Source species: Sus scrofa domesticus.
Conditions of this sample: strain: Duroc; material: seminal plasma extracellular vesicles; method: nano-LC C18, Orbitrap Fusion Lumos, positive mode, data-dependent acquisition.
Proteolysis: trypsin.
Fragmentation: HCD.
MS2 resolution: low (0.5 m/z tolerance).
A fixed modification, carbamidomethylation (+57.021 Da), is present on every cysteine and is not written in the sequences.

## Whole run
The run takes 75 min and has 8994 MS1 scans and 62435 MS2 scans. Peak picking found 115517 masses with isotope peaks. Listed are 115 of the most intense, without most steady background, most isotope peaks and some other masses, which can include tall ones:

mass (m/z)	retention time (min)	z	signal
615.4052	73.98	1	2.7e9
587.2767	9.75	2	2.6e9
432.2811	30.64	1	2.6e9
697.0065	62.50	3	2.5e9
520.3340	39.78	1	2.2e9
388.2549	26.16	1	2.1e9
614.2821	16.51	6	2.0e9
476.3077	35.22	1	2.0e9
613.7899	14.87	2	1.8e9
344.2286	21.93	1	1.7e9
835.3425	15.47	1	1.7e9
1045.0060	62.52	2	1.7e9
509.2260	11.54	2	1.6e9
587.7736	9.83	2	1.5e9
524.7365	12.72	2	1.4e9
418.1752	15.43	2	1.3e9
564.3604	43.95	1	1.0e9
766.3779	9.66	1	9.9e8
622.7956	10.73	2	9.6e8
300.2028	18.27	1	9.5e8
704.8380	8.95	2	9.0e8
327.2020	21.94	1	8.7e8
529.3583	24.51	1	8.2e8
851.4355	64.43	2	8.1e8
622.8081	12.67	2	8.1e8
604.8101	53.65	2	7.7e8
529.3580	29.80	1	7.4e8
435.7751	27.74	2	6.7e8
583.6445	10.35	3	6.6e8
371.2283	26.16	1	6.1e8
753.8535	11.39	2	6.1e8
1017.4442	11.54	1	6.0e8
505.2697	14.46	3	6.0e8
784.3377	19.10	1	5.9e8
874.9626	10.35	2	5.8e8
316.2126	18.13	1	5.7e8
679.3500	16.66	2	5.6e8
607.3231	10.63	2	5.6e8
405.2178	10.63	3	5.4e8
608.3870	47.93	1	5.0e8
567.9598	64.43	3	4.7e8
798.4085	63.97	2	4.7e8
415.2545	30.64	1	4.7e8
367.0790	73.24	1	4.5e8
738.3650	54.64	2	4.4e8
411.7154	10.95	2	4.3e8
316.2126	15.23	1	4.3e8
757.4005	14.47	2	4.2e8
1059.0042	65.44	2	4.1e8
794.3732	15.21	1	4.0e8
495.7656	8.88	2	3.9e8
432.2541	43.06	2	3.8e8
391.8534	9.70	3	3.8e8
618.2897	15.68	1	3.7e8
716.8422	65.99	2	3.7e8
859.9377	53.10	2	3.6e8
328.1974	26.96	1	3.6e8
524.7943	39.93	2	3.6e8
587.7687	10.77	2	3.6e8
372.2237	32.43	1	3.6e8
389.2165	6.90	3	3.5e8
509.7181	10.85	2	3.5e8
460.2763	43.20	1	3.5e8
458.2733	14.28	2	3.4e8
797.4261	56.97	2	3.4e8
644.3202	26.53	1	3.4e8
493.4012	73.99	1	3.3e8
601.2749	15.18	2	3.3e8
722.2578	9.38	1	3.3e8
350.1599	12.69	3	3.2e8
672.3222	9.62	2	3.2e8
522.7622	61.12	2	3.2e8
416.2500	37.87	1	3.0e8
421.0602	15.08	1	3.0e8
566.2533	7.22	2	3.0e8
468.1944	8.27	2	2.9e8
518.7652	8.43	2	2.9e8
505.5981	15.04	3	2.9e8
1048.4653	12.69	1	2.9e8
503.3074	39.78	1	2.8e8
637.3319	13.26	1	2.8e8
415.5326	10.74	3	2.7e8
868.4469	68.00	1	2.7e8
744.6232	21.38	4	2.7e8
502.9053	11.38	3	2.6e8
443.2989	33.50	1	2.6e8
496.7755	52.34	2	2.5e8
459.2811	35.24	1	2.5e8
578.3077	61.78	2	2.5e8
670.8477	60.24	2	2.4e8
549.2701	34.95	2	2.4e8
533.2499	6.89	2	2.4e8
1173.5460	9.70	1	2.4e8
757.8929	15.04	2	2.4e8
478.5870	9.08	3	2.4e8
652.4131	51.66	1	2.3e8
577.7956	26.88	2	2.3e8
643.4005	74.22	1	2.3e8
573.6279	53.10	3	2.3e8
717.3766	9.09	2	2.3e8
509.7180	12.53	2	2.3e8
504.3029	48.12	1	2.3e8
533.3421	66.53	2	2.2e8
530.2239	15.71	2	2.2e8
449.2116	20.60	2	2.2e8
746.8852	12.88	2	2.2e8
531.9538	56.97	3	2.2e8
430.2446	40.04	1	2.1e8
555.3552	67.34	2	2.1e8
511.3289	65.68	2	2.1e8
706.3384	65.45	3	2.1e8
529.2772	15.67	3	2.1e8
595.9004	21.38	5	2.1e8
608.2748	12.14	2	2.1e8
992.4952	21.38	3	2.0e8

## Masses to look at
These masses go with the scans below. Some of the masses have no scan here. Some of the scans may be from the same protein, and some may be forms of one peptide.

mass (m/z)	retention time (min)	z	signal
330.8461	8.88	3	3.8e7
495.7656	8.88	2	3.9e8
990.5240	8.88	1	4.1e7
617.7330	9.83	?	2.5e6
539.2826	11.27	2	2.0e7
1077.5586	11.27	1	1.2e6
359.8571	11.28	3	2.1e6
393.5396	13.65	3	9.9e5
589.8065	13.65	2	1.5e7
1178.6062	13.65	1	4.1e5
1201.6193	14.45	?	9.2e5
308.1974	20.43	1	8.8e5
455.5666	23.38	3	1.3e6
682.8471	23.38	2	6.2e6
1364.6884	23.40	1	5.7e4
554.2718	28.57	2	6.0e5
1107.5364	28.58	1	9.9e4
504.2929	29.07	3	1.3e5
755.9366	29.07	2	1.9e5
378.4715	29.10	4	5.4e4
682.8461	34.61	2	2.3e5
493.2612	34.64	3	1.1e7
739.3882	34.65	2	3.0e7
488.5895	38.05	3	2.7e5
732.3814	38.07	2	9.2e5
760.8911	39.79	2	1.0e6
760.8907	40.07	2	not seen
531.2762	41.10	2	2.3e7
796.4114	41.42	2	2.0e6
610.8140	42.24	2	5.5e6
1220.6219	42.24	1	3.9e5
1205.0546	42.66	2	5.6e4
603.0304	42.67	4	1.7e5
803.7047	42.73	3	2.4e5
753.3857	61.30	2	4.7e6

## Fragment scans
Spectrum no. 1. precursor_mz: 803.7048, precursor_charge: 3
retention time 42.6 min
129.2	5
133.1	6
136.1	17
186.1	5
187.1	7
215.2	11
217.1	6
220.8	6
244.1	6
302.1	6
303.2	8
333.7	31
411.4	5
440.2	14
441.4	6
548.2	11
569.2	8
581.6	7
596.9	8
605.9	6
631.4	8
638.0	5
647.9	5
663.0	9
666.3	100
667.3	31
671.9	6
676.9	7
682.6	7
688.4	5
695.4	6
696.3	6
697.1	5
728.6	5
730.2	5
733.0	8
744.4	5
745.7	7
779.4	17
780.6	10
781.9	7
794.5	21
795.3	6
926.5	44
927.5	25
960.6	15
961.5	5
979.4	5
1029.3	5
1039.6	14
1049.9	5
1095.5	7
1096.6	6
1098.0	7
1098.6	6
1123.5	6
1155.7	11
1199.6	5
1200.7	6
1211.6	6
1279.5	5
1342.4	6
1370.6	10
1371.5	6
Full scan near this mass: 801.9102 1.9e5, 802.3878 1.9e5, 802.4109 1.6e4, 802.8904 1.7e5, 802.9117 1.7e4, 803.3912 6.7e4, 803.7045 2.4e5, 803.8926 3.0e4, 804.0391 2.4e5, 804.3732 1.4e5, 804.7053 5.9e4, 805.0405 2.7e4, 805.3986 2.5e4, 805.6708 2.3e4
Fragment ions:
303.2: y3+ +AGR
440.2: y4+ +H
220.8: y4++
569.2: y5+ +E
666.3: y6+ +P
333.7: y6++
779.4: y7+ +L
926.5: y8+ +F
1039.6: y9+ +I
1199.6: y10+ +C
1098.0: y19++
1155.7: y20++ +D
215.2: b2+ +VD
302.1: b3+ +S
688.4: b6+ +DDR
960.6: b9+ +SGQ
1123.5: b10+ +Y
605.9: b11++ +S
1370.6: b12+ +C
596.9: b11-H2O++
676.9: b12-H2O++
187.1: a2+
136.1: imm(Y)
667.3: y6+ 13C
780.6: y7+ 13C
927.5: y8+ 13C
961.5: b9+ 13C
1371.5: b12+ 13C
Proposed peptides:
  VDSDDRSGQYSCIFLPEHAGR (99%)
Source protein: Basigin (BSG, A0A0B8RT65)

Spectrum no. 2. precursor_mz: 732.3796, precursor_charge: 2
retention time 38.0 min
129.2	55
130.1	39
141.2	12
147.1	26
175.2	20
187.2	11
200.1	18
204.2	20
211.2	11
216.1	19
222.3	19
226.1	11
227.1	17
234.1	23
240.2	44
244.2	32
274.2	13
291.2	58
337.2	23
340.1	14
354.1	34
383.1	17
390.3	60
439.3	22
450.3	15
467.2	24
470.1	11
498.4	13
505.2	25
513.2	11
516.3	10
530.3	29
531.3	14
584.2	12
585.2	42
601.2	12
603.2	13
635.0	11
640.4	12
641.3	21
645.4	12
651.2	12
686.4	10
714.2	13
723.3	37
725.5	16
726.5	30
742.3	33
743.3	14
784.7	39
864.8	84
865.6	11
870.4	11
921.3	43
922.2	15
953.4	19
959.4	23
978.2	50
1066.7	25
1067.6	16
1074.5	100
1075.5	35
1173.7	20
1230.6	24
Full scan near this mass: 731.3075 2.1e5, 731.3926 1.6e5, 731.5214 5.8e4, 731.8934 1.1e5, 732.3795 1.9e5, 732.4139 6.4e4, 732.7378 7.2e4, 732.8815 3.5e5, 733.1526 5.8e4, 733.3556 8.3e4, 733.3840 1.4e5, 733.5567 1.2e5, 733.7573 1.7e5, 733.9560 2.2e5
Fragment ions:
147.1: y1+ +K
234.1: y2+ +S
291.2: y3+ +G
390.3: y4+ +V
505.2: y5+ +D
921.3: y9+
244.2: b2+ +SR
959.4: b8+
1074.5: b9+ +D
1173.7: b10+ +V
1230.6: b11+ +G
129.2: y1-H2O+
274.2: y3-NH3+
226.1: b2-H2O+
227.1: b2-NH3+
340.1: b3-NH3+
216.1: a2+ or y2-H2O+
723.3: precursor-H2O++
922.2: y9+ 13C
1075.5: b9+ 13C
Proposed peptides:
  SRIWTSIDDVGSK (99%)
Source protein: Basigin (BSG, A0A0B8RT65)

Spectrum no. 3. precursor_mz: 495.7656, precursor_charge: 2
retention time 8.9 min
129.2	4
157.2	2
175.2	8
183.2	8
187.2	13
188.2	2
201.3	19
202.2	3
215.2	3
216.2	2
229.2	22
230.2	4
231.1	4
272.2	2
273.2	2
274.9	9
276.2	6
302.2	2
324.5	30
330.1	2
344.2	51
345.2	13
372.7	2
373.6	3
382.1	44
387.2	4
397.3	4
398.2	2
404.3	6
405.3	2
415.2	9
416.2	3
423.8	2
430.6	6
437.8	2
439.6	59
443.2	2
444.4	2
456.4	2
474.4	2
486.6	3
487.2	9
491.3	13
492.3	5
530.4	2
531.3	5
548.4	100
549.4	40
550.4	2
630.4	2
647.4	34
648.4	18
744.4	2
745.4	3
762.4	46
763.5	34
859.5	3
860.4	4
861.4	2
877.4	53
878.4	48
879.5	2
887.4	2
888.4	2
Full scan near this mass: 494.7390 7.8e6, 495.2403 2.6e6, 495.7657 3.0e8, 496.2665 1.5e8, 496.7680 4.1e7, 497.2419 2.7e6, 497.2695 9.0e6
Fragment ions:
175.2: y1+ +R
276.2: y2+ +T
404.3: y3+ +K
491.3: y4+ +S
548.4: y5+ +G
274.9: y5++
647.4: y6+ +V
324.5: y6++
762.4: y7+ +D
382.1: y7++
877.4: y8+ +D
439.6: y8++
229.2: b2+ +ID
344.2: b3+ +D
443.2: b4+ +V
157.2: y1-H2O+
387.2: y3-NH3+
530.4: y5-H2O+
531.3: y5-NH3+
630.4: y6-NH3+
745.4: y7-NH3+
859.5: y8-H2O+
860.4: y8-NH3+
201.3: a2+
415.2: a4+
405.3: y3+ 13C
492.3: y4+ 13C
549.4: y5+ 13C
648.4: y6+ 13C
861.4: y8-NH3+ 13C
Proposed peptides:
  IDDVGSKTR (99%)
Source protein: Basigin (BSG, A0A0B8RT65)

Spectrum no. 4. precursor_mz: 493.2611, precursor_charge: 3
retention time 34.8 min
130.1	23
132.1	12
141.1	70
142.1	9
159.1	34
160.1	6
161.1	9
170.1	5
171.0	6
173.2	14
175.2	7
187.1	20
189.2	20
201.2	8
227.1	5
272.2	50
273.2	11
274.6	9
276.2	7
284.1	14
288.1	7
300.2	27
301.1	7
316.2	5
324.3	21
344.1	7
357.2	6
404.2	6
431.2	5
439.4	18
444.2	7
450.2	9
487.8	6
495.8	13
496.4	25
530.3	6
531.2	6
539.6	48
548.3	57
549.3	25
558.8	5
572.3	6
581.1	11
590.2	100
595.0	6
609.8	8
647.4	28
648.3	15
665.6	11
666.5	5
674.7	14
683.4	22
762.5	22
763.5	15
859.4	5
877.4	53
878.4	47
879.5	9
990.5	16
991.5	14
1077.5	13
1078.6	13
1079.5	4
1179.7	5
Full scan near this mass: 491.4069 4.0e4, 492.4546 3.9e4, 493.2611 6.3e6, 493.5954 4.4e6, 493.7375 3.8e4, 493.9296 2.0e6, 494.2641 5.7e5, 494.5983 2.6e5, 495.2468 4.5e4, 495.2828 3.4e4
Relative to scan 3, this peptide measures about 487.24 Da heavier. Recurring here: scan 3's y3+, y5+, y5++, y6+, y6++, y7+, y8+ and y8++.
Fragment ions:
175.2: y1+ +R
276.2: y2+ +T
404.2: y3+ +K
548.3: y5+ +GS
274.6: y5++
647.4: y6+ +V
324.3: y6++
762.5: y7+ +D
877.4: y8+ +D
439.4: y8++
990.5: y9+ +I
495.8: y9++
1077.5: y10+ +S
539.6: y10++
590.2: y11++ +T
300.2: b2+ +IW
859.4: y8-H2O+
272.2: a2+
159.1: imm(W)
549.3: y5+ 13C
648.3: y6+ 13C
Proposed peptides:
  IWTSIDDVGSKTR (99%)
Source protein: Basigin (BSG, A0A0B8RT65)

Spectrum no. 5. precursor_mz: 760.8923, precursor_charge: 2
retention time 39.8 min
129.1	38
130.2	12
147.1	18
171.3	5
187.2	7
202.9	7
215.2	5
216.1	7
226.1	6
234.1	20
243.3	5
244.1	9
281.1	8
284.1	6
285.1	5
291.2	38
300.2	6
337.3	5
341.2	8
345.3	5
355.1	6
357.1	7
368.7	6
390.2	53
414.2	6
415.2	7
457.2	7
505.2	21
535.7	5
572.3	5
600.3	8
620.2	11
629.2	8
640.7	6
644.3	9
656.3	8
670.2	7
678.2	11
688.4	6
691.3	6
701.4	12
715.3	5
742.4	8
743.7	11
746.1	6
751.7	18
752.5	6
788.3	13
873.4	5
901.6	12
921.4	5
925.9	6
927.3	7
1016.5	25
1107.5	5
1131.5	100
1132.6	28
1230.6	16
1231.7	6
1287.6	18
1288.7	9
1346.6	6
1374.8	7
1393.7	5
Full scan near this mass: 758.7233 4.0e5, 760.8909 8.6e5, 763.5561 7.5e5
Relative to scan 2, this peptide measures about 57.03 Da heavier. Shared peaks include that scan's y1+, y2+, y3+, y4+, y5+ and y9+. Moved by the same mass: that scan's b8+ to 1016.5 (b9+ here), b9+ to 1131.5 (b10+ here), b10+ to 1230.6 (b11+ here), b11+ to 1287.6 (b12+ here).
Fragment ions:
147.1: y1+ +K
234.1: y2+ +S
291.2: y3+ +G
390.2: y4+ +V
505.2: y5+ +D
620.2: y6+ +D
921.4: y9+ +TSI
1107.5: y10+ +W
414.2: b4+
600.3: b5+ +W
701.4: b6+ +T
788.3: b7+ +S
901.6: b8+ +I
1016.5: b9+ +D
1131.5: b10+ +D
1230.6: b11+ +V
1287.6: b12+ +G
644.3: b12++
1374.8: b13+ +S
129.1: y1-H2O+
216.1: y2-H2O+
715.3: y7-H2O+
284.1: b3-NH3+
572.3: a5+
873.4: a8+
1346.6: a13+
751.7: precursor-H2O++
1132.6: b10+ 13C
1231.7: b11+ 13C
1288.7: b12+ 13C
Proposed peptides:
  GSRIWTSIDDVGSK (99%)
Source protein: Basigin (BSG, A0A0B8RT65)

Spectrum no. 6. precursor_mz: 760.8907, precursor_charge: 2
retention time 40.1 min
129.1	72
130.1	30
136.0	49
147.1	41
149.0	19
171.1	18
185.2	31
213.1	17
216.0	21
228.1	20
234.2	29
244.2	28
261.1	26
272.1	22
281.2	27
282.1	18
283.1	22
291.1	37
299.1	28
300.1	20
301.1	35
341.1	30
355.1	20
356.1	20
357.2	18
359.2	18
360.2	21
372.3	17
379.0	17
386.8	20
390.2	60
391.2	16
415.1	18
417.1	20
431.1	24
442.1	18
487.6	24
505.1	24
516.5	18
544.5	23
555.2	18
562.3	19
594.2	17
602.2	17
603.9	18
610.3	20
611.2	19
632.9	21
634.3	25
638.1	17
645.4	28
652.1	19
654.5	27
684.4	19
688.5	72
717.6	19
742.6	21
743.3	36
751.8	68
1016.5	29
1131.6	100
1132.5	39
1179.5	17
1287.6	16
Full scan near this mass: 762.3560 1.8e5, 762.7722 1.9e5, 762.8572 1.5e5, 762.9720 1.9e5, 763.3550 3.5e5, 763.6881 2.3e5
The same precursor as scan 5 and at about the same time. The peaks in common include scan 5's b9+, b10+, b12+, y1+, y2+, y3+, y4+ and y5+.
Fragment ions:
147.1: y1+ +K
234.2: y2+ +S
291.1: y3+ +G
390.2: y4+ +V
505.1: y5+ +D
301.1: b3+ +GSR
1016.5: b9+
1131.6: b10+ +D
1287.6: b12+ +VG
129.1: y1-H2O+
283.1: b3-H2O+
684.4: b6-NH3+
751.8: precursor-H2O++
391.2: y4+ 13C
1132.5: b10+ 13C
Proposed peptides:
  GSRIWTSIDDVGSK (99%)
Source protein: Basigin (BSG, A0A0B8RT65)

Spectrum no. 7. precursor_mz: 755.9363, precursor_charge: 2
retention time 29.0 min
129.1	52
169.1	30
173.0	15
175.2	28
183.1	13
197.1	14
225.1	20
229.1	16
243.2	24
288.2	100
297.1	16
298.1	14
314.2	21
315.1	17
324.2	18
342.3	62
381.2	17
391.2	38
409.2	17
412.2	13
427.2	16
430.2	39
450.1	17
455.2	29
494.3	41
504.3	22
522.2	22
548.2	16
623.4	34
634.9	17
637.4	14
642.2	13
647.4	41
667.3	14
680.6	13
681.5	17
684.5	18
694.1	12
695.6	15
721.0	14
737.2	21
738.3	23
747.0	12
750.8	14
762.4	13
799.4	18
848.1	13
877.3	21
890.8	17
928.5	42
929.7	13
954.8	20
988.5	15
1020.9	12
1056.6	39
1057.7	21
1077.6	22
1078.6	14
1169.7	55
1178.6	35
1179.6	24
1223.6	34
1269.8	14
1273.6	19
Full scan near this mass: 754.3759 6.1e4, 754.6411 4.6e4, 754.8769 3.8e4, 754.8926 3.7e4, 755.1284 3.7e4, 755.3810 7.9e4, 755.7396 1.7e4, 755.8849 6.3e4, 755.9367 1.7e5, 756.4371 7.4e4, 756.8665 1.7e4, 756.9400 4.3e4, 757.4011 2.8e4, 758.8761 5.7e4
Fragment ions:
175.2: y1+ +R
288.2: y2+ +L
684.5: y6+
799.4: y7+ +D
928.5: y8+ +E
1056.6: y9+ +K
1169.7: y10+ +L
634.9: y11++ +V
243.2: b3+ +GGK
342.3: b4+ +V
455.2: b5+ +L
1223.6: b12+
225.1: b3-H2O+
324.2: b4-H2O+
314.2: a4+
427.2: a5+
747.0: precursor-H2O++
1057.7: y9+ 13C
Proposed peptides:
  GGKVLKEDALPDLR (99%)
Source protein: Basigin (BSG, A0A0B8RT65)

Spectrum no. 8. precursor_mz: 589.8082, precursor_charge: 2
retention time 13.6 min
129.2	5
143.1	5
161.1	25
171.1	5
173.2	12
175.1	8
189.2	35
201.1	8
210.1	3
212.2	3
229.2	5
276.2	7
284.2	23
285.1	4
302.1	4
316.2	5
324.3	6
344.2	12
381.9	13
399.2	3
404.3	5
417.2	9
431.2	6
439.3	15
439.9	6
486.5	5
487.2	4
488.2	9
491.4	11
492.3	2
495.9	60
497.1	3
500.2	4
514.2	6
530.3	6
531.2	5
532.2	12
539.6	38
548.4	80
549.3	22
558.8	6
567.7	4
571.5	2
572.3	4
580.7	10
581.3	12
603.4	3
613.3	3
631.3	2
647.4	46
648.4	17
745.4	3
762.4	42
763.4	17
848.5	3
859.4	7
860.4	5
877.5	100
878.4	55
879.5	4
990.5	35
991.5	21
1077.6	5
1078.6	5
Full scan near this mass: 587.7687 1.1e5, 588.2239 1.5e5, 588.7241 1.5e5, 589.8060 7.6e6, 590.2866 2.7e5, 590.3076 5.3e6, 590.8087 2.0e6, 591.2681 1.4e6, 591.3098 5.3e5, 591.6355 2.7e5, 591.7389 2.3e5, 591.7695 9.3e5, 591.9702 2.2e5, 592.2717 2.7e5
Against scan 3, the neutral mass is about 188.09 Da heavier. Recurring here: that scan's y4+, y5+, y6+, y6++, y7+, y7++, y8+ and y8++. Shifted by that mass: scan 3's b2+ to 417.2 (b4+ here), b3+ to 532.2 (b5+ here), b4+ to 631.3 (b6+ here).
Fragment ions:
175.1: y1+ +R
276.2: y2+ +T
404.3: y3+ +K
491.4: y4+ +S
548.4: y5+ +G
647.4: y6+ +V
324.3: y6++
762.4: y7+ +D
381.9: y7++
877.5: y8+ +D
439.3: y8++
990.5: y9+ +I
495.9: y9++
1077.6: y10+ +S
539.6: y10++
189.2: b2+ +TS
302.1: b3+ +I
417.2: b4+ +D
532.2: b5+ +D
631.3: b6+ +V
745.4: y7-NH3+
859.4: y8-H2O+
171.1: b2-H2O+
284.2: b3-H2O+
399.2: b4-H2O+
514.2: b5-H2O+
613.3: b6-H2O+
161.1: a2+
603.4: a6+
580.7: precursor-H2O++
492.3: y4+ 13C
549.3: y5+ 13C
648.4: y6+ 13C
763.4: y7+ 13C
878.4: y8+ 13C
991.5: y9+ 13C
Proposed peptides:
  TSIDDVGSKTR (99%)
Source protein: Basigin (BSG, A0A0B8RT65)

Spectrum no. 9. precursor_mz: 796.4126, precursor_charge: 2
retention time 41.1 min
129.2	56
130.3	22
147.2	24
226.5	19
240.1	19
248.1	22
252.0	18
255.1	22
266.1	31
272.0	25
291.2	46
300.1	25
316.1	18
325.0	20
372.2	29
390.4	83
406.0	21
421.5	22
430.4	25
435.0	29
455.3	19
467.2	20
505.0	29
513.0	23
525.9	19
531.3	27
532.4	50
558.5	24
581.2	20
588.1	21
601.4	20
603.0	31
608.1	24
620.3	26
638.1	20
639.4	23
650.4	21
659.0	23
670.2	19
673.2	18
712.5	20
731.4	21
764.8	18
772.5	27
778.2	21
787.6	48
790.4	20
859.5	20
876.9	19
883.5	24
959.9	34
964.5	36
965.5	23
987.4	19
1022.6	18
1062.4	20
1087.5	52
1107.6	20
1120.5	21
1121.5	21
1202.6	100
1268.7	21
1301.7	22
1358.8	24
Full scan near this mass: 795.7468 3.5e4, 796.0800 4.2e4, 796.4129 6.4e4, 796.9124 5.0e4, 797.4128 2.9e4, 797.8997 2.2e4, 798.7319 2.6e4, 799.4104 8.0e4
Compared with scan 5, the neutral mass is about 71.04 Da heavier. The peaks in common include scan 5's y1+, y3+, y4+, y6+ and y10+. Shifted by that mass: scan 5's b6+ to 772.5 (b7+ here), b7+ to 859.5 (b8+ here), b9+ to 1087.5 (b10+ here), b10+ to 1202.6 (b11+ here), b11+ to 1301.7 (b12+ here).
Fragment ions:
147.2: y1+ +K
291.2: y3+ +GS
390.4: y4+ +V
620.3: y6+ +DD
1107.6: y10+
129.2: b2+ +AG
372.2: b4+ +SR
772.5: b7+ +IWT
859.5: b8+ +S
430.4: b8++
1087.5: b10+ +ID
1202.6: b11+ +D
1301.7: b12+ +V
1358.8: b13+ +G
467.2: b5-H2O+
787.6: precursor-H2O++
Proposed peptides:
  AGSRIWTSIDDVGSK (99%)
Source protein: Basigin (BSG, A0A0B8RT65)

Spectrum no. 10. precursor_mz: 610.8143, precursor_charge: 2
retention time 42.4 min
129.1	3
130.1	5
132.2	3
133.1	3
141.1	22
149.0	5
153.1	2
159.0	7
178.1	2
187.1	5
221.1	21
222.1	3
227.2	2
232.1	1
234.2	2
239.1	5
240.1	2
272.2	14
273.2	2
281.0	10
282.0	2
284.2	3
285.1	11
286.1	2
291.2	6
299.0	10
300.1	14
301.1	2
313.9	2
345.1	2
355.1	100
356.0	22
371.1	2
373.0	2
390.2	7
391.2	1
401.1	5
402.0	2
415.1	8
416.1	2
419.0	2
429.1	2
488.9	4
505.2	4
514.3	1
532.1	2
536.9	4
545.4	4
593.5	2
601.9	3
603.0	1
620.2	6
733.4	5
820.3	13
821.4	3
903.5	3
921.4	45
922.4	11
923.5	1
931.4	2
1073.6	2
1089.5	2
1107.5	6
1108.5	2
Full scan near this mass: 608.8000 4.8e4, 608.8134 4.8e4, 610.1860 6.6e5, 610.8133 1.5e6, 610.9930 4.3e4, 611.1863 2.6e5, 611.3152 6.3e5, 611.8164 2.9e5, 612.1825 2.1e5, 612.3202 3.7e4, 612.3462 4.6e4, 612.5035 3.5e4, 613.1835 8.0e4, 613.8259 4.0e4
Relative to scan 2, the neutral mass is about 243.13 Da lighter. The peaks in common include scan 2's y2+, y3+, y4+, y5+ and y9+.
Fragment ions:
234.2: y2+ +SK
291.2: y3+ +G
390.2: y4+ +V
505.2: y5+ +D
620.2: y6+ +D
733.4: y7+ +I
820.3: y8+ +S
921.4: y9+ +T
1107.5: y10+ +W
300.1: b2+ +IW
401.1: b3+ +T
129.1: y1-H2O+
130.1: y1-NH3+
903.5: y9-H2O+
1089.5: y10-H2O+
272.2: a2+
601.9: precursor-H2O++
159.0: imm(W)
391.2: y4+ 13C
821.4: y8+ 13C
922.4: y9+ 13C
1108.5: y10+ 13C
Proposed peptides:
  IWTSIDDVGSK (99%)
Source protein: Basigin (BSG, A0A0B8RT65)

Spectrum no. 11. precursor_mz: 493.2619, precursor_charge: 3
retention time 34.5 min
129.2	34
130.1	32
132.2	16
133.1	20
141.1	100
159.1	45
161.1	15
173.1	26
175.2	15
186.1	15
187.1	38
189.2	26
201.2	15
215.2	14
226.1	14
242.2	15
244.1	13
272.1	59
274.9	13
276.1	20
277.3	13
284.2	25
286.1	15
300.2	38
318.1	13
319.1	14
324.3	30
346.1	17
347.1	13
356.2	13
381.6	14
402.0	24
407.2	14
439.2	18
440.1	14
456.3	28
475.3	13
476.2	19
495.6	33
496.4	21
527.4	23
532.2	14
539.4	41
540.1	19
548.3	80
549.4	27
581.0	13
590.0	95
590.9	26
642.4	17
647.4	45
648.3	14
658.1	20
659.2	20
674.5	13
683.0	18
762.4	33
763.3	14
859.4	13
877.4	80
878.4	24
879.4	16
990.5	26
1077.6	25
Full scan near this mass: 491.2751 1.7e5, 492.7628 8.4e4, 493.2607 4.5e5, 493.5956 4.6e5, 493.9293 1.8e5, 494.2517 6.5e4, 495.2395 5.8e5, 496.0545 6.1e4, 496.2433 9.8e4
Same precursor as scan 4 and at about the same time. Shared peaks include scan 4's y7+, y8+, y8++, y9+, y9++, y10+, y10++ and y11++.
Fragment ions:
175.2: y1+ +R
276.1: y2+ +T
548.3: y5+ +GSK
274.9: y5++
647.4: y6+ +V
324.3: y6++
762.4: y7+ +D
381.6: y7++
877.4: y8+ +D
439.2: y8++
990.5: y9+ +I
495.6: y9++
1077.6: y10+ +S
539.4: y10++
590.0: y11++ +T
683.0: y12++ +W
300.2: b2+ +IW
859.4: y8-H2O+
581.0: y11-H2O++
407.2: b7-H2O++
272.1: a2+
159.1: imm(W)
549.4: y5+ 13C
648.3: y6+ 13C
763.3: y7+ 13C
878.4: y8+ 13C
Proposed peptides:
  IWTSIDDVGSKTR (99%)
Source protein: Basigin (BSG, A0A0B8RT65)

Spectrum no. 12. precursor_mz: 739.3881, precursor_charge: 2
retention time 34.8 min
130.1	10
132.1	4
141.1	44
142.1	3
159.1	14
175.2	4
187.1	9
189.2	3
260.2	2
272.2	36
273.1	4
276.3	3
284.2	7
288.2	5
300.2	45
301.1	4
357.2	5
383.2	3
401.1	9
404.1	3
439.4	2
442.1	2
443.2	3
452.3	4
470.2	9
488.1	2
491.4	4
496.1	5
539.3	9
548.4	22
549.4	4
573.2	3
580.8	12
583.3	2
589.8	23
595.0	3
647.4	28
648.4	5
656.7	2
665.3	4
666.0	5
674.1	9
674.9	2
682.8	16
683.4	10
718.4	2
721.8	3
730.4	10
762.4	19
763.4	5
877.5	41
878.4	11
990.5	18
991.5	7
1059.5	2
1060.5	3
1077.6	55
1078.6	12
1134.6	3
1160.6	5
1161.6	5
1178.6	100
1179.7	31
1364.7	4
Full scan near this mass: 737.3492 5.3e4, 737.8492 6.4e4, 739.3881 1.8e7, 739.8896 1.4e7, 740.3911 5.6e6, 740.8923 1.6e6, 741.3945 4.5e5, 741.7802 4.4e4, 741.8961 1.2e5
Same neutral mass as scan 4, in a different charge state and at about the same time. Shared peaks include that scan's y5+, y6+, y7+, y8+, y9+, y10+, y10++ and y11++.
Fragment ions:
175.2: y1+ +R
276.3: y2+ +T
491.4: y4+ +SK
548.4: y5+ +G
647.4: y6+ +V
762.4: y7+ +D
877.5: y8+ +D
990.5: y9+ +I
1077.6: y10+ +S
539.3: y10++
1178.6: y11+ +T
589.8: y11++
1364.7: y12+ +W
682.8: y12++
300.2: b2+ +IW
401.1: b3+ +T
1059.5: y10-H2O+
1060.5: y10-NH3+
1160.6: y11-H2O+
580.8: y11-H2O++
674.1: y12-H2O++
383.2: b3-H2O+
470.2: b4-H2O+
583.3: b5-H2O+
272.2: a2+
730.4: precursor-H2O++
159.1: imm(W)
549.4: y5+ 13C
648.4: y6+ 13C
763.4: y7+ 13C
878.4: y8+ 13C
991.5: y9+ 13C
1078.6: y10+ 13C
1179.7: y11+ 13C
Proposed peptides:
  IWTSIDDVGSKTR (99%)
Source protein: Basigin (BSG, A0A0B8RT65)

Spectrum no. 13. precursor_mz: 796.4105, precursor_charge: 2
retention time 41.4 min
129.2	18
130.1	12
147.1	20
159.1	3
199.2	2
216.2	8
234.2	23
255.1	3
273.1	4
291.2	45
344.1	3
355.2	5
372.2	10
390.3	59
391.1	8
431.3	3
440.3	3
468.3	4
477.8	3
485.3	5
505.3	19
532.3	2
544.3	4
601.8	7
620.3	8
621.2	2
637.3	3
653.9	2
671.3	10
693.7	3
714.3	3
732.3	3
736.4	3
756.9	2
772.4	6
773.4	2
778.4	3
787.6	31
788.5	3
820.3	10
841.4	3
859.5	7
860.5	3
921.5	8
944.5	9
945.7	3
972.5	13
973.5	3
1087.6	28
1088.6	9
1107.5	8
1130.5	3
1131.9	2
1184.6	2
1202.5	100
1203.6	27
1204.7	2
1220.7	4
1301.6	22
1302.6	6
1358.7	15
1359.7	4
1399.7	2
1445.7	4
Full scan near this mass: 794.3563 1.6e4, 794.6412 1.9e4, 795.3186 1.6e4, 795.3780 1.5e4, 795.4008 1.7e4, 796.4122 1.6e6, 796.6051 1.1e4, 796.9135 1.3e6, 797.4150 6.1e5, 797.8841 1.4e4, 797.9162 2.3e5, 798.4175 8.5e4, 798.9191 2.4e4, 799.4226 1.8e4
The same precursor as scan 9 and at about the same time. Shared peaks include scan 9's b11+, b12+, b13+, y1+, y3+, y4+, y6+ and y10+.
Fragment ions:
147.1: y1+ +K
234.2: y2+ +S
291.2: y3+ +G
390.3: y4+ +V
505.3: y5+ +D
620.3: y6+ +D
820.3: y8+ +SI
921.5: y9+ +T
1107.5: y10+ +W
1220.7: y11+ +I
732.3: y13++ +SR
372.2: b4+
485.3: b5+ +I
671.3: b6+ +W
772.4: b7+ +T
859.5: b8+ +S
972.5: b9+ +I
1087.6: b10+ +D
1202.5: b11+ +D
1301.6: b12+ +V
1358.7: b13+ +G
273.1: y3-H2O+
355.2: b4-NH3+
468.3: b5-NH3+
841.4: b8-H2O+
1184.6: b11-H2O+
944.5: a9+
129.2: b2+ or y1-H2O+
216.2: b3+ or y2-H2O+
787.6: precursor-H2O++
159.1: imm(W)
391.1: y4+ 13C
621.2: y6+ 13C
773.4: b7+ 13C
860.5: b8+ 13C
973.5: b9+ 13C
1088.6: b10+ 13C
1302.6: b12+ 13C
Proposed peptides:
  AGSRIWTSIDDVGSK (99%)
Source protein: Basigin (BSG, A0A0B8RT65)

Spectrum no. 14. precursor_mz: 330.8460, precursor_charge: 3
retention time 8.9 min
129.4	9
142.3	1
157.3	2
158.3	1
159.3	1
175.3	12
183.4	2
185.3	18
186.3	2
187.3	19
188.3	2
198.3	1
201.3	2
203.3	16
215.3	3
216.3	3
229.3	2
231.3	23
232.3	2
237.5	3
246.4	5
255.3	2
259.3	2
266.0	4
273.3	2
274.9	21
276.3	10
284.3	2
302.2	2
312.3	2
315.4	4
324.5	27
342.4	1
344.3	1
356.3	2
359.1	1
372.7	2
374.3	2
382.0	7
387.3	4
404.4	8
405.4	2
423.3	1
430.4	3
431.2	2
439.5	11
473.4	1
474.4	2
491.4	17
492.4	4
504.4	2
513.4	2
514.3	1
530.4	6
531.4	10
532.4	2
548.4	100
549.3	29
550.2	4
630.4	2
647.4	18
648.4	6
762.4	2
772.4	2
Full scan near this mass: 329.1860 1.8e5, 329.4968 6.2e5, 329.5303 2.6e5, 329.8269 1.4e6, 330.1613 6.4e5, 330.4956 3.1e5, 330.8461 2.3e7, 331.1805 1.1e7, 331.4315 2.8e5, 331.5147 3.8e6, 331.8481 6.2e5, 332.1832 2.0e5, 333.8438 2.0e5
The same neutral mass as scan 3, at another charge and at about the same time. The peaks in common include scan 3's y3+, y4+, y5+, y5++, y6+, y6++, y7++ and y8++.
Fragment ions:
175.3: y1+ +R
276.3: y2+ +T
404.4: y3+ +K
491.4: y4+ +S
246.4: y4++
548.4: y5+ +G
274.9: y5++
647.4: y6+ +V
324.5: y6++
382.0: y7++ +D
439.5: y8++ +D
474.4: y4-NH3+
530.4: y5-H2O+
531.4: y5-NH3+
315.4: y6-H2O++
430.4: y8-H2O++
201.3: a2+
405.4: y3+ 13C
492.4: y4+ 13C
532.4: y5-NH3+ 13C
549.3: y5+ 13C
648.4: y6+ 13C
Proposed peptides:
  IDDVGSKTR (99%)
Source protein: Basigin (BSG, A0A0B8RT65)

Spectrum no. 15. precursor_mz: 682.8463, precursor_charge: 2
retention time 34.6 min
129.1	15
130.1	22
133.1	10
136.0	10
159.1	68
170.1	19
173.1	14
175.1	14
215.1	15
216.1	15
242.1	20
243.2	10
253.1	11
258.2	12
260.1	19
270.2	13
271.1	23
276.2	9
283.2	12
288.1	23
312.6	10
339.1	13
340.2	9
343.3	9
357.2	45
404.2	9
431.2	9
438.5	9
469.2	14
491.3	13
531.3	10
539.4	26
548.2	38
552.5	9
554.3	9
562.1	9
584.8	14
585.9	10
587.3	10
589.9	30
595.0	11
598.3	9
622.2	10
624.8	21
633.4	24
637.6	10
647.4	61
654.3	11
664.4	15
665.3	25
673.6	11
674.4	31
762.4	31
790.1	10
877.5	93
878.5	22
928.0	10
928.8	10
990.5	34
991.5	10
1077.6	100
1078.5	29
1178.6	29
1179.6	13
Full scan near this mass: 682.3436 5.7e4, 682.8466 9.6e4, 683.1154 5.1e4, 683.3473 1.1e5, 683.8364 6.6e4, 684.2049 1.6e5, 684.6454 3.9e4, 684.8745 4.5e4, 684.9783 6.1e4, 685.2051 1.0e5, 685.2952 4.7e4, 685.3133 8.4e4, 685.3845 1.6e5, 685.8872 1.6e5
Relative to scan 4, the neutral mass is about 113.08 Da lighter. Recurring here: scan 4's y5+, y6+, y7+, y8+, y9+, y10+, y10++ and y11++.
Fragment ions:
175.1: y1+ +R
276.2: y2+ +T
404.2: y3+ +K
491.3: y4+ +S
548.2: y5+ +G
647.4: y6+ +V
762.4: y7+ +D
877.5: y8+ +D
990.5: y9+ +I
1077.6: y10+ +S
539.4: y10++
1178.6: y11+ +T
589.9: y11++
288.1: b2+ +WT
258.2: y2-H2O+
531.3: y5-NH3+
270.2: b2-H2O+
357.2: b3-H2O+
260.1: a2+
878.5: y8+ 13C
991.5: y9+ 13C
1078.5: y10+ 13C
1179.6: y11+ 13C
Proposed peptides:
  WTSIDDVGSKTR (99%)
Source protein: Basigin (BSG, A0A0B8RT65)

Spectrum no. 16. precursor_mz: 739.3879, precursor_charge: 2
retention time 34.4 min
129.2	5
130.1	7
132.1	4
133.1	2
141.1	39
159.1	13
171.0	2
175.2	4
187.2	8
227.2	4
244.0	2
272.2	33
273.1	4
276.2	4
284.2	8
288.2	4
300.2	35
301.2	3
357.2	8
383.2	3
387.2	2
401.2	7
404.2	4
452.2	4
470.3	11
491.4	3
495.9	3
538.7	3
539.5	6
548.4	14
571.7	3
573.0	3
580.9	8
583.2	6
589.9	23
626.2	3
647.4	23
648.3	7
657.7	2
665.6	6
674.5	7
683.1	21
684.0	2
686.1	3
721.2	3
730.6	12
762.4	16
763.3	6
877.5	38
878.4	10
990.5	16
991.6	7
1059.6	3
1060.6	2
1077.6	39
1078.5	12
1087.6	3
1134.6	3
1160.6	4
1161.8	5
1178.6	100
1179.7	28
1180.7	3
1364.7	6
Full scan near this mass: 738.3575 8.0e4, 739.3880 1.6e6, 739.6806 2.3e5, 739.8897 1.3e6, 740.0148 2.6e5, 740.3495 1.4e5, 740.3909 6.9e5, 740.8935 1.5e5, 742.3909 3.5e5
Same neutral mass as scan 4, in a different charge state and at about the same time. Shared peaks include that scan's y6+, y7+, y8+, y9+, y9++, y10+, y10++ and y11++.
Fragment ions:
175.2: y1+ +R
276.2: y2+ +T
404.2: y3+ +K
491.4: y4+ +S
548.4: y5+ +G
647.4: y6+ +V
762.4: y7+ +D
877.5: y8+ +D
990.5: y9+ +I
495.9: y9++
1077.6: y10+ +S
539.5: y10++
1178.6: y11+ +T
589.9: y11++
1364.7: y12+ +W
683.1: y12++
300.2: b2+ +IW
401.2: b3+ +T
387.2: y3-NH3+
1059.6: y10-H2O+
1160.6: y11-H2O+
383.2: b3-H2O+
470.3: b4-H2O+
583.2: b5-H2O+
272.2: a2+
730.6: precursor-H2O++
159.1: imm(W)
648.3: y6+ 13C
763.3: y7+ 13C
878.4: y8+ 13C
991.6: y9+ 13C
1078.5: y10+ 13C
1179.7: y11+ 13C
Proposed peptides:
  IWTSIDDVGSKTR (99%)
Source protein: Basigin (BSG, A0A0B8RT65)

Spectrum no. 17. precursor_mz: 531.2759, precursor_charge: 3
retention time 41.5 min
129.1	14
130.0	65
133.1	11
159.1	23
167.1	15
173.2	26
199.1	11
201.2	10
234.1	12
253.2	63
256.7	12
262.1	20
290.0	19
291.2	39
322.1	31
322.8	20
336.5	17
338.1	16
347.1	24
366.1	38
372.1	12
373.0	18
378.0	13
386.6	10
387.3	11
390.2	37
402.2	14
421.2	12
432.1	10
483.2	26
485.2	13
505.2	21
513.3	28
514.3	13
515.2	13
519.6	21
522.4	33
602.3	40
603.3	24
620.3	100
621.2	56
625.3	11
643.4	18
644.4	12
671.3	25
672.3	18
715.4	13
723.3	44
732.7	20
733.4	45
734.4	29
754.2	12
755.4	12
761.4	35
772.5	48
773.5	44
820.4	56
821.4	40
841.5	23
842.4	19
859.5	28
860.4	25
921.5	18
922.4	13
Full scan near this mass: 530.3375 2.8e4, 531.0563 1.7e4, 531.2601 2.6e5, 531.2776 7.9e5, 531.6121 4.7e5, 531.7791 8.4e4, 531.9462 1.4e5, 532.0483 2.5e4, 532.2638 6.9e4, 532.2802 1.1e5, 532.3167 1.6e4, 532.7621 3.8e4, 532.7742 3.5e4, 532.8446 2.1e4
The same neutral mass as scan 13, at another charge and at about the same time. The peaks in common include scan 13's y2+, y3+, y4+, y5+, y6+, y8+, y9+ and y13++.
Fragment ions:
234.1: y2+ +SK
291.2: y3+ +G
390.2: y4+ +V
505.2: y5+ +D
253.2: y5++
620.3: y6+ +D
733.4: y7+ +I
820.4: y8+ +S
921.5: y9+ +T
732.7: y13++
761.4: y14++ +G
129.1: b2+ +AG
372.1: b4+ +SR
485.2: b5+ +I
671.3: b6+ +W
336.5: b6++
772.5: b7+ +T
859.5: b8+ +S
723.3: b14++
130.0: y1-NH3+
841.5: b8-H2O+
421.2: b8-H2O++
643.4: a6+
159.1: imm(W)
922.4: y9+ 13C
Proposed peptides:
  AGSRIWTSIDDVGSK (99%)
Source protein: Basigin (BSG, A0A0B8RT65)

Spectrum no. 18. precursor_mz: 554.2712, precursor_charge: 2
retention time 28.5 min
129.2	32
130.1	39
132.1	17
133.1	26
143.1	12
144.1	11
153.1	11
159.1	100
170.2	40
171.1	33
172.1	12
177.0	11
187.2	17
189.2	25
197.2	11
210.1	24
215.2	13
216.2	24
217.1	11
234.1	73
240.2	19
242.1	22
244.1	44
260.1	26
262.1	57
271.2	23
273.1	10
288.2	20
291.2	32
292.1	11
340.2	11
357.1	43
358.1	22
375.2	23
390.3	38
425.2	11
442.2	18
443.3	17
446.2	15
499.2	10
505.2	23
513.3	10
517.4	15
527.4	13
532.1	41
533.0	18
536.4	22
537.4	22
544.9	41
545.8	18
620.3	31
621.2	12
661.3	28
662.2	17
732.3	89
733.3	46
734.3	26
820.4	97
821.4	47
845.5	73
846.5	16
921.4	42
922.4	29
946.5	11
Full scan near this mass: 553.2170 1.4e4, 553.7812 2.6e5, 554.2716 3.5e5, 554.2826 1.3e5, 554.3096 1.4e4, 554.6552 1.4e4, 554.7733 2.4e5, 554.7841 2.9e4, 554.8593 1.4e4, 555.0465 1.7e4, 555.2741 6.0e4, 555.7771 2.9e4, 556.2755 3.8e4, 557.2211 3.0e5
Against scan 10, this peptide measures about 113.09 Da lighter. Shared peaks include scan 10's y2+, y3+, y4+, y5+, y6+, y8+ and y9+. Moved by the same mass: scan 10's b3+ to 288.2 (b2+ here).
Fragment ions:
234.1: y2+ +SK
291.2: y3+ +G
390.3: y4+ +V
505.2: y5+ +D
620.3: y6+ +D
820.4: y8+ +SI
921.4: y9+ +T
288.2: b2+ +WT
375.2: b3+ +S
273.1: y3-H2O+
357.1: b3-H2O+
260.1: a2+
544.9: precursor-H2O++
621.2: y6+ 13C
821.4: y8+ 13C
922.4: y9+ 13C
Proposed peptides:
  WTSIDDVGSK (99%)
Source protein: Basigin (BSG, A0A0B8RT65)

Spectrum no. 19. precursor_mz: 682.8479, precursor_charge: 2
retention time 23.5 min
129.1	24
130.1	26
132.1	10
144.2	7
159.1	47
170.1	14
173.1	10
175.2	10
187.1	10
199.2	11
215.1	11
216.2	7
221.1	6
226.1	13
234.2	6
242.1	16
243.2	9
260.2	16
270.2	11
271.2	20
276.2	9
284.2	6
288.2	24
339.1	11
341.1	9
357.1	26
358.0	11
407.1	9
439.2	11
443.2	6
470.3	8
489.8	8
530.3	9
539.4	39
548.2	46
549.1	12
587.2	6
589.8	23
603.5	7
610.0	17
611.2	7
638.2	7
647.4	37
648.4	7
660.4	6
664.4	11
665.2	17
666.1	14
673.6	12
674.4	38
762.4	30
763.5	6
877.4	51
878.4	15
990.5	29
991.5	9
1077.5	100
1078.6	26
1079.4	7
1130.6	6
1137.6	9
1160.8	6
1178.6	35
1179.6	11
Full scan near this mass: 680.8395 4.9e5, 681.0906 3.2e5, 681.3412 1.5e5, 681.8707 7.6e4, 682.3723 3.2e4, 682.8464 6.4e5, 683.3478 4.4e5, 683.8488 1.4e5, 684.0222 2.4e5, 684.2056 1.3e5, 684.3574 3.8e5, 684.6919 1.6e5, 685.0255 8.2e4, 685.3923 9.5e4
Same precursor as scan 15, but 11 min earlier. Shared peaks include scan 15's y6+, y7+, y8+, y9+, y10+, y10++, y11+ and y11++.
Fragment ions:
175.2: y1+ +R
276.2: y2+ +T
548.2: y5+ +GSK
647.4: y6+ +V
762.4: y7+ +D
877.4: y8+ +D
439.2: y8++
990.5: y9+ +I
1077.5: y10+ +S
539.4: y10++
1178.6: y11+ +T
589.8: y11++
288.2: b2+ +WT
270.2: b2-H2O+
357.1: b3-H2O+
470.3: b4-H2O+
260.2: a2+
530.3: y5-H2O+ or y10-H2O++
549.1: y5+ 13C
648.4: y6+ 13C
763.5: y7+ 13C
878.4: y8+ 13C
991.5: y9+ 13C
1078.6: y10+ 13C
1179.6: y11+ 13C
Proposed peptides:
  WTSIDDVGSKTR (99%)
Source protein: Basigin (BSG, A0A0B8RT65)

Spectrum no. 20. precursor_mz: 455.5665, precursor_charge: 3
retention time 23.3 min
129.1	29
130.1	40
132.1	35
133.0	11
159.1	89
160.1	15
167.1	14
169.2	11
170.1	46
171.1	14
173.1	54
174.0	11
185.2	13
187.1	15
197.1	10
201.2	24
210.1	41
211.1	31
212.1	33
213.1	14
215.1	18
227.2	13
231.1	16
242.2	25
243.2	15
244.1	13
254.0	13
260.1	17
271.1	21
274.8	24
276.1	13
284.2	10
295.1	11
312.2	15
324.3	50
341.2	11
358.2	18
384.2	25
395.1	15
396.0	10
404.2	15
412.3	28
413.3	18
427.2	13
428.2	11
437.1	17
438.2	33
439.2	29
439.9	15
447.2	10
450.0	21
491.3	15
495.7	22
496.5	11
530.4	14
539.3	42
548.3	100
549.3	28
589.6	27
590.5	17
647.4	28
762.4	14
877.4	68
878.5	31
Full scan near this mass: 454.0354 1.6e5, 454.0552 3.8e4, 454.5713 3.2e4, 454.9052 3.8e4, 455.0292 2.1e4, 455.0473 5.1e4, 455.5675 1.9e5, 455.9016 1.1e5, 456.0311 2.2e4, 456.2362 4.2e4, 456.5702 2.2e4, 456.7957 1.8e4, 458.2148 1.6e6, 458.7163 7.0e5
The same neutral mass as scan 15, in a different charge state, but 11 min earlier. Shared peaks include scan 15's y2+, y3+, y4+, y5+, y6+, y7+, y8+ and y10++.
Fragment ions:
276.1: y2+ +TR
404.2: y3+ +K
491.3: y4+ +S
548.3: y5+ +G
274.8: y5++
647.4: y6+ +V
324.3: y6++
762.4: y7+ +D
877.4: y8+ +D
495.7: y9++ +I
539.3: y10++ +S
438.2: b8++
260.1: a2+
530.4: y5-H2O+ or y10-H2O++
159.1: imm(W)
549.3: y5+ 13C
878.5: y8+ 13C
Proposed peptides:
  WTSIDDVGSKTR (99%)
Source protein: Basigin (BSG, A0A0B8RT65)

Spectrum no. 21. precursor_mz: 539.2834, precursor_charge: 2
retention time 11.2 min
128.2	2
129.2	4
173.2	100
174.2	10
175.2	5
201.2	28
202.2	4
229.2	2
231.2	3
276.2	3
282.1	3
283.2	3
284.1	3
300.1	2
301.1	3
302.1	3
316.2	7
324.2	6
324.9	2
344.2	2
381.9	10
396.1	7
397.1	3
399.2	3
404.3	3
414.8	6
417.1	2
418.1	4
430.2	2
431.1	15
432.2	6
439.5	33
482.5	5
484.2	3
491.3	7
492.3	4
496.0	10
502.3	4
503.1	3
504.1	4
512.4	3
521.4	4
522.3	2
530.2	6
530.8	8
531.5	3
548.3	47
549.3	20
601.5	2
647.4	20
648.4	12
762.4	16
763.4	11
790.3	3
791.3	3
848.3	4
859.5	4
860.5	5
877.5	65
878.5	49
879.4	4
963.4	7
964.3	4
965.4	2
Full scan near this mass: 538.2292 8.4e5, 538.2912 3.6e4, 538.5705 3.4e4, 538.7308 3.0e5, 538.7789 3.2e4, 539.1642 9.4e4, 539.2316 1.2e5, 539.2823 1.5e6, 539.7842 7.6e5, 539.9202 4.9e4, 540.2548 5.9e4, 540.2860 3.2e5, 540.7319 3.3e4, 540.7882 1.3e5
Against scan 3, the neutral mass is about 87.04 Da heavier. The peaks in common include that scan's y4+, y5+, y6+, y6++, y7+, y7++, y8+ and y8++. Shifted by that mass: that scan's b2+ to 316.2 (b3+ here), b3+ to 431.1 (b4+ here), b4+ to 530.2 (b5+ here).
Fragment ions:
276.2: y2+ +TR
404.3: y3+ +K
491.3: y4+ +S
548.3: y5+ +G
647.4: y6+ +V
324.2: y6++
762.4: y7+ +D
381.9: y7++
877.5: y8+ +D
439.5: y8++
496.0: y9++ +I
201.2: b2+ +SI
316.2: b3+ +D
431.1: b4+ +D
530.2: b5+ +V
859.5: y8-H2O+
860.5: y8-NH3+
173.2: a2+
502.3: a5+
432.2: b4+ 13C
549.3: y5+ 13C
Proposed peptides:
  SIDDVGSKTR (99%)
Source protein: Basigin (BSG, A0A0B8RT65)

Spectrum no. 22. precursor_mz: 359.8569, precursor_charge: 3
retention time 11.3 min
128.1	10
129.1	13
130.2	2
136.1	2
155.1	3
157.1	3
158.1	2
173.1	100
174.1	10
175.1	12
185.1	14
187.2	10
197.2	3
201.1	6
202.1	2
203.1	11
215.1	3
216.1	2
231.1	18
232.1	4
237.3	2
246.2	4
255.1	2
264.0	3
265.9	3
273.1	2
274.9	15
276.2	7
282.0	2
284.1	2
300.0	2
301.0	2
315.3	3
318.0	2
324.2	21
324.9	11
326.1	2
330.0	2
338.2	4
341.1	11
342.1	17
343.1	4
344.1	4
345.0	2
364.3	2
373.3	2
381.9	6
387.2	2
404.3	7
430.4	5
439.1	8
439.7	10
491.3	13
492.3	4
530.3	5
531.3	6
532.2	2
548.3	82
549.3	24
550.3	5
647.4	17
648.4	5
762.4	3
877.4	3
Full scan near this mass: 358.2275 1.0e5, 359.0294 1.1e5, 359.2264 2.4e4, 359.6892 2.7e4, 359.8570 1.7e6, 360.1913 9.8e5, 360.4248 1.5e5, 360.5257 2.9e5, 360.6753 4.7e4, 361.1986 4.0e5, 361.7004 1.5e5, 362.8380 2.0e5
Same neutral mass as scan 21, in a different charge state and at about the same time. Shared peaks include that scan's y4+, y5+, y6+, y6++, y7+, y7++, y8+ and y8++.
Fragment ions:
175.1: y1+ +R
276.2: y2+ +T
404.3: y3+ +K
203.1: y3++
491.3: y4+ +S
548.3: y5+ +G
274.9: y5++
647.4: y6+ +V
324.2: y6++
762.4: y7+ +D
381.9: y7++
877.4: y8+ +D
439.1: y8++
201.1: b2+ +SI
530.3: b5+ +DDV
157.1: y1-H2O+
387.2: y3-NH3+
531.3: y5-NH3+
173.1: a2+
492.3: y4+ 13C
532.2: y5-NH3+ 13C
549.3: y5+ 13C
648.4: y6+ 13C
Proposed peptides:
  SIDDVGSKTR (99%)
Source protein: Basigin (BSG, A0A0B8RT65)

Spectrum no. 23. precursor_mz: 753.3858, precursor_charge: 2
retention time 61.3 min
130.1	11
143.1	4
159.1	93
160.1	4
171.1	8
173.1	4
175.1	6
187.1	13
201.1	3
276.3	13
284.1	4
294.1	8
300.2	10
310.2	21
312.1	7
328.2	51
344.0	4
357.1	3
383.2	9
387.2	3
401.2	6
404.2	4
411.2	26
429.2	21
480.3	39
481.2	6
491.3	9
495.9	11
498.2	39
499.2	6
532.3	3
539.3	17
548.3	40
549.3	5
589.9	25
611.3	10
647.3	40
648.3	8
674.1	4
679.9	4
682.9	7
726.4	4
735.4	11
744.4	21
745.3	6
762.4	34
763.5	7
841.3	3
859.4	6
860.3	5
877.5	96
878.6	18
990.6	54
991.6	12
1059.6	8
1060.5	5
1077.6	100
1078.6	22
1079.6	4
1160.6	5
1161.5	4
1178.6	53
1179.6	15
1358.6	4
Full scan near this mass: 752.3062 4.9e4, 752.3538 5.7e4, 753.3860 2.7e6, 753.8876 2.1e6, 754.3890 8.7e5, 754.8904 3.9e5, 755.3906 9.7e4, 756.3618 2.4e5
Against scan 11, this peptide measures about 27.99 Da heavier. Recurring here: that scan's y7+, y8+, y9+, y9++, y10+, y10++, y11++ and y12++. Moved by the same mass: scan 11's b2+ to 328.2.
Fragment ions:
175.1: y1+ +R
276.3: y2+ +T
404.2: y3+ +K
491.3: y4+ +S
548.3: y5+ +G
647.3: y6+ +V
762.4: y7+ +D
877.5: y8+ +D
990.6: y9+ +I
495.9: y9++
1077.6: y10+ +S
539.3: y10++
1178.6: y11+ +T
589.9: y11++
682.9: y12++ +W
328.2: b2+ +(+27.99)-IW
429.2: b3+ +T
859.4: b7+
387.2: y3-NH3+
1059.6: y10-H2O+
1160.6: y11-H2O+
310.2: b2-H2O+
411.2: b3-H2O+
498.2: b4-H2O+
611.3: b5-H2O+
726.4: b6-H2O+
841.3: b7-H2O+
300.2: a2+
401.2: a3+
159.1: imm(W)
499.2: b4-H2O+ 13C
549.3: y5+ 13C
648.3: y6+ 13C
763.5: y7+ 13C
878.6: y8+ 13C
991.6: y9+ 13C
1078.6: y10+ 13C
1161.5: y11-H2O+ 13C
1179.6: y11+ 13C
Proposed peptides:
  (+27.99)-IWTSIDDVGSKTR (85%)
Source protein: Basigin (BSG, A0A0B8RT65)

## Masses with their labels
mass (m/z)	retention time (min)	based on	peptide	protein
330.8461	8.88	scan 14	IDDVGSKTR	BSG
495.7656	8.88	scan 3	IDDVGSKTR	BSG
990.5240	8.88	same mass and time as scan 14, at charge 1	IDDVGSKTR	BSG
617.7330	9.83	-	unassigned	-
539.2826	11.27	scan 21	SIDDVGSKTR	BSG
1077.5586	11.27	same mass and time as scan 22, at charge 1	SIDDVGSKTR	BSG
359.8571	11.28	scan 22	SIDDVGSKTR	BSG
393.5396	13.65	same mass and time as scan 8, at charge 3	TSIDDVGSKTR	BSG
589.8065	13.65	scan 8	TSIDDVGSKTR	BSG
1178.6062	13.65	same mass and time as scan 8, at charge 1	TSIDDVGSKTR	BSG
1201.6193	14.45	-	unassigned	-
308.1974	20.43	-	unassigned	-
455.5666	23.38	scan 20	WTSIDDVGSKTR	BSG
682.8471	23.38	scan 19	WTSIDDVGSKTR	BSG
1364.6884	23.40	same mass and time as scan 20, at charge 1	WTSIDDVGSKTR	BSG
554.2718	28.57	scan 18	WTSIDDVGSK	BSG
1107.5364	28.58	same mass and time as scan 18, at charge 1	WTSIDDVGSK	BSG
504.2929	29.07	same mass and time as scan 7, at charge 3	GGKVLKEDALPDLR	BSG
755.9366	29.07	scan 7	GGKVLKEDALPDLR	BSG
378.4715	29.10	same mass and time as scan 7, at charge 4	GGKVLKEDALPDLR	BSG
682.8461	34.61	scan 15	WTSIDDVGSKTR	BSG
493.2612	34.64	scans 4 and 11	IWTSIDDVGSKTR	BSG
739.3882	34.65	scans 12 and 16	IWTSIDDVGSKTR	BSG
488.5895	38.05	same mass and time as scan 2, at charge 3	SRIWTSIDDVGSK	BSG
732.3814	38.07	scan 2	SRIWTSIDDVGSK	BSG
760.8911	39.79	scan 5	GSRIWTSIDDVGSK	BSG
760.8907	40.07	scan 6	GSRIWTSIDDVGSK	BSG
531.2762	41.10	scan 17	AGSRIWTSIDDVGSK	BSG
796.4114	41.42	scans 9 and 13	AGSRIWTSIDDVGSK	BSG
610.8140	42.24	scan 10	IWTSIDDVGSK	BSG
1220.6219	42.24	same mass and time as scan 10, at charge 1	IWTSIDDVGSK	BSG
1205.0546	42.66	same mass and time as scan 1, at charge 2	VDSDDRSGQYSCIFLPEHAGR	BSG
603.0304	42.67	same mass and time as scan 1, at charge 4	VDSDDRSGQYSCIFLPEHAGR	BSG
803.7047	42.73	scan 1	VDSDDRSGQYSCIFLPEHAGR	BSG
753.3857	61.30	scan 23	(+27.99)-IWTSIDDVGSKTR	BSG

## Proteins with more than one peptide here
- Scans 1, 2, 3, 4, 5, 6, 7, 8, 9, 10, 11, 12, 13, 14, 15, 16, 17, 18, 19, 20, 21, 22 and 23: 12 peptides of Basigin (BSG, A0A0B8RT65). These scans cover residues 22-38, 58-71 and 76-96 of its 269 residues.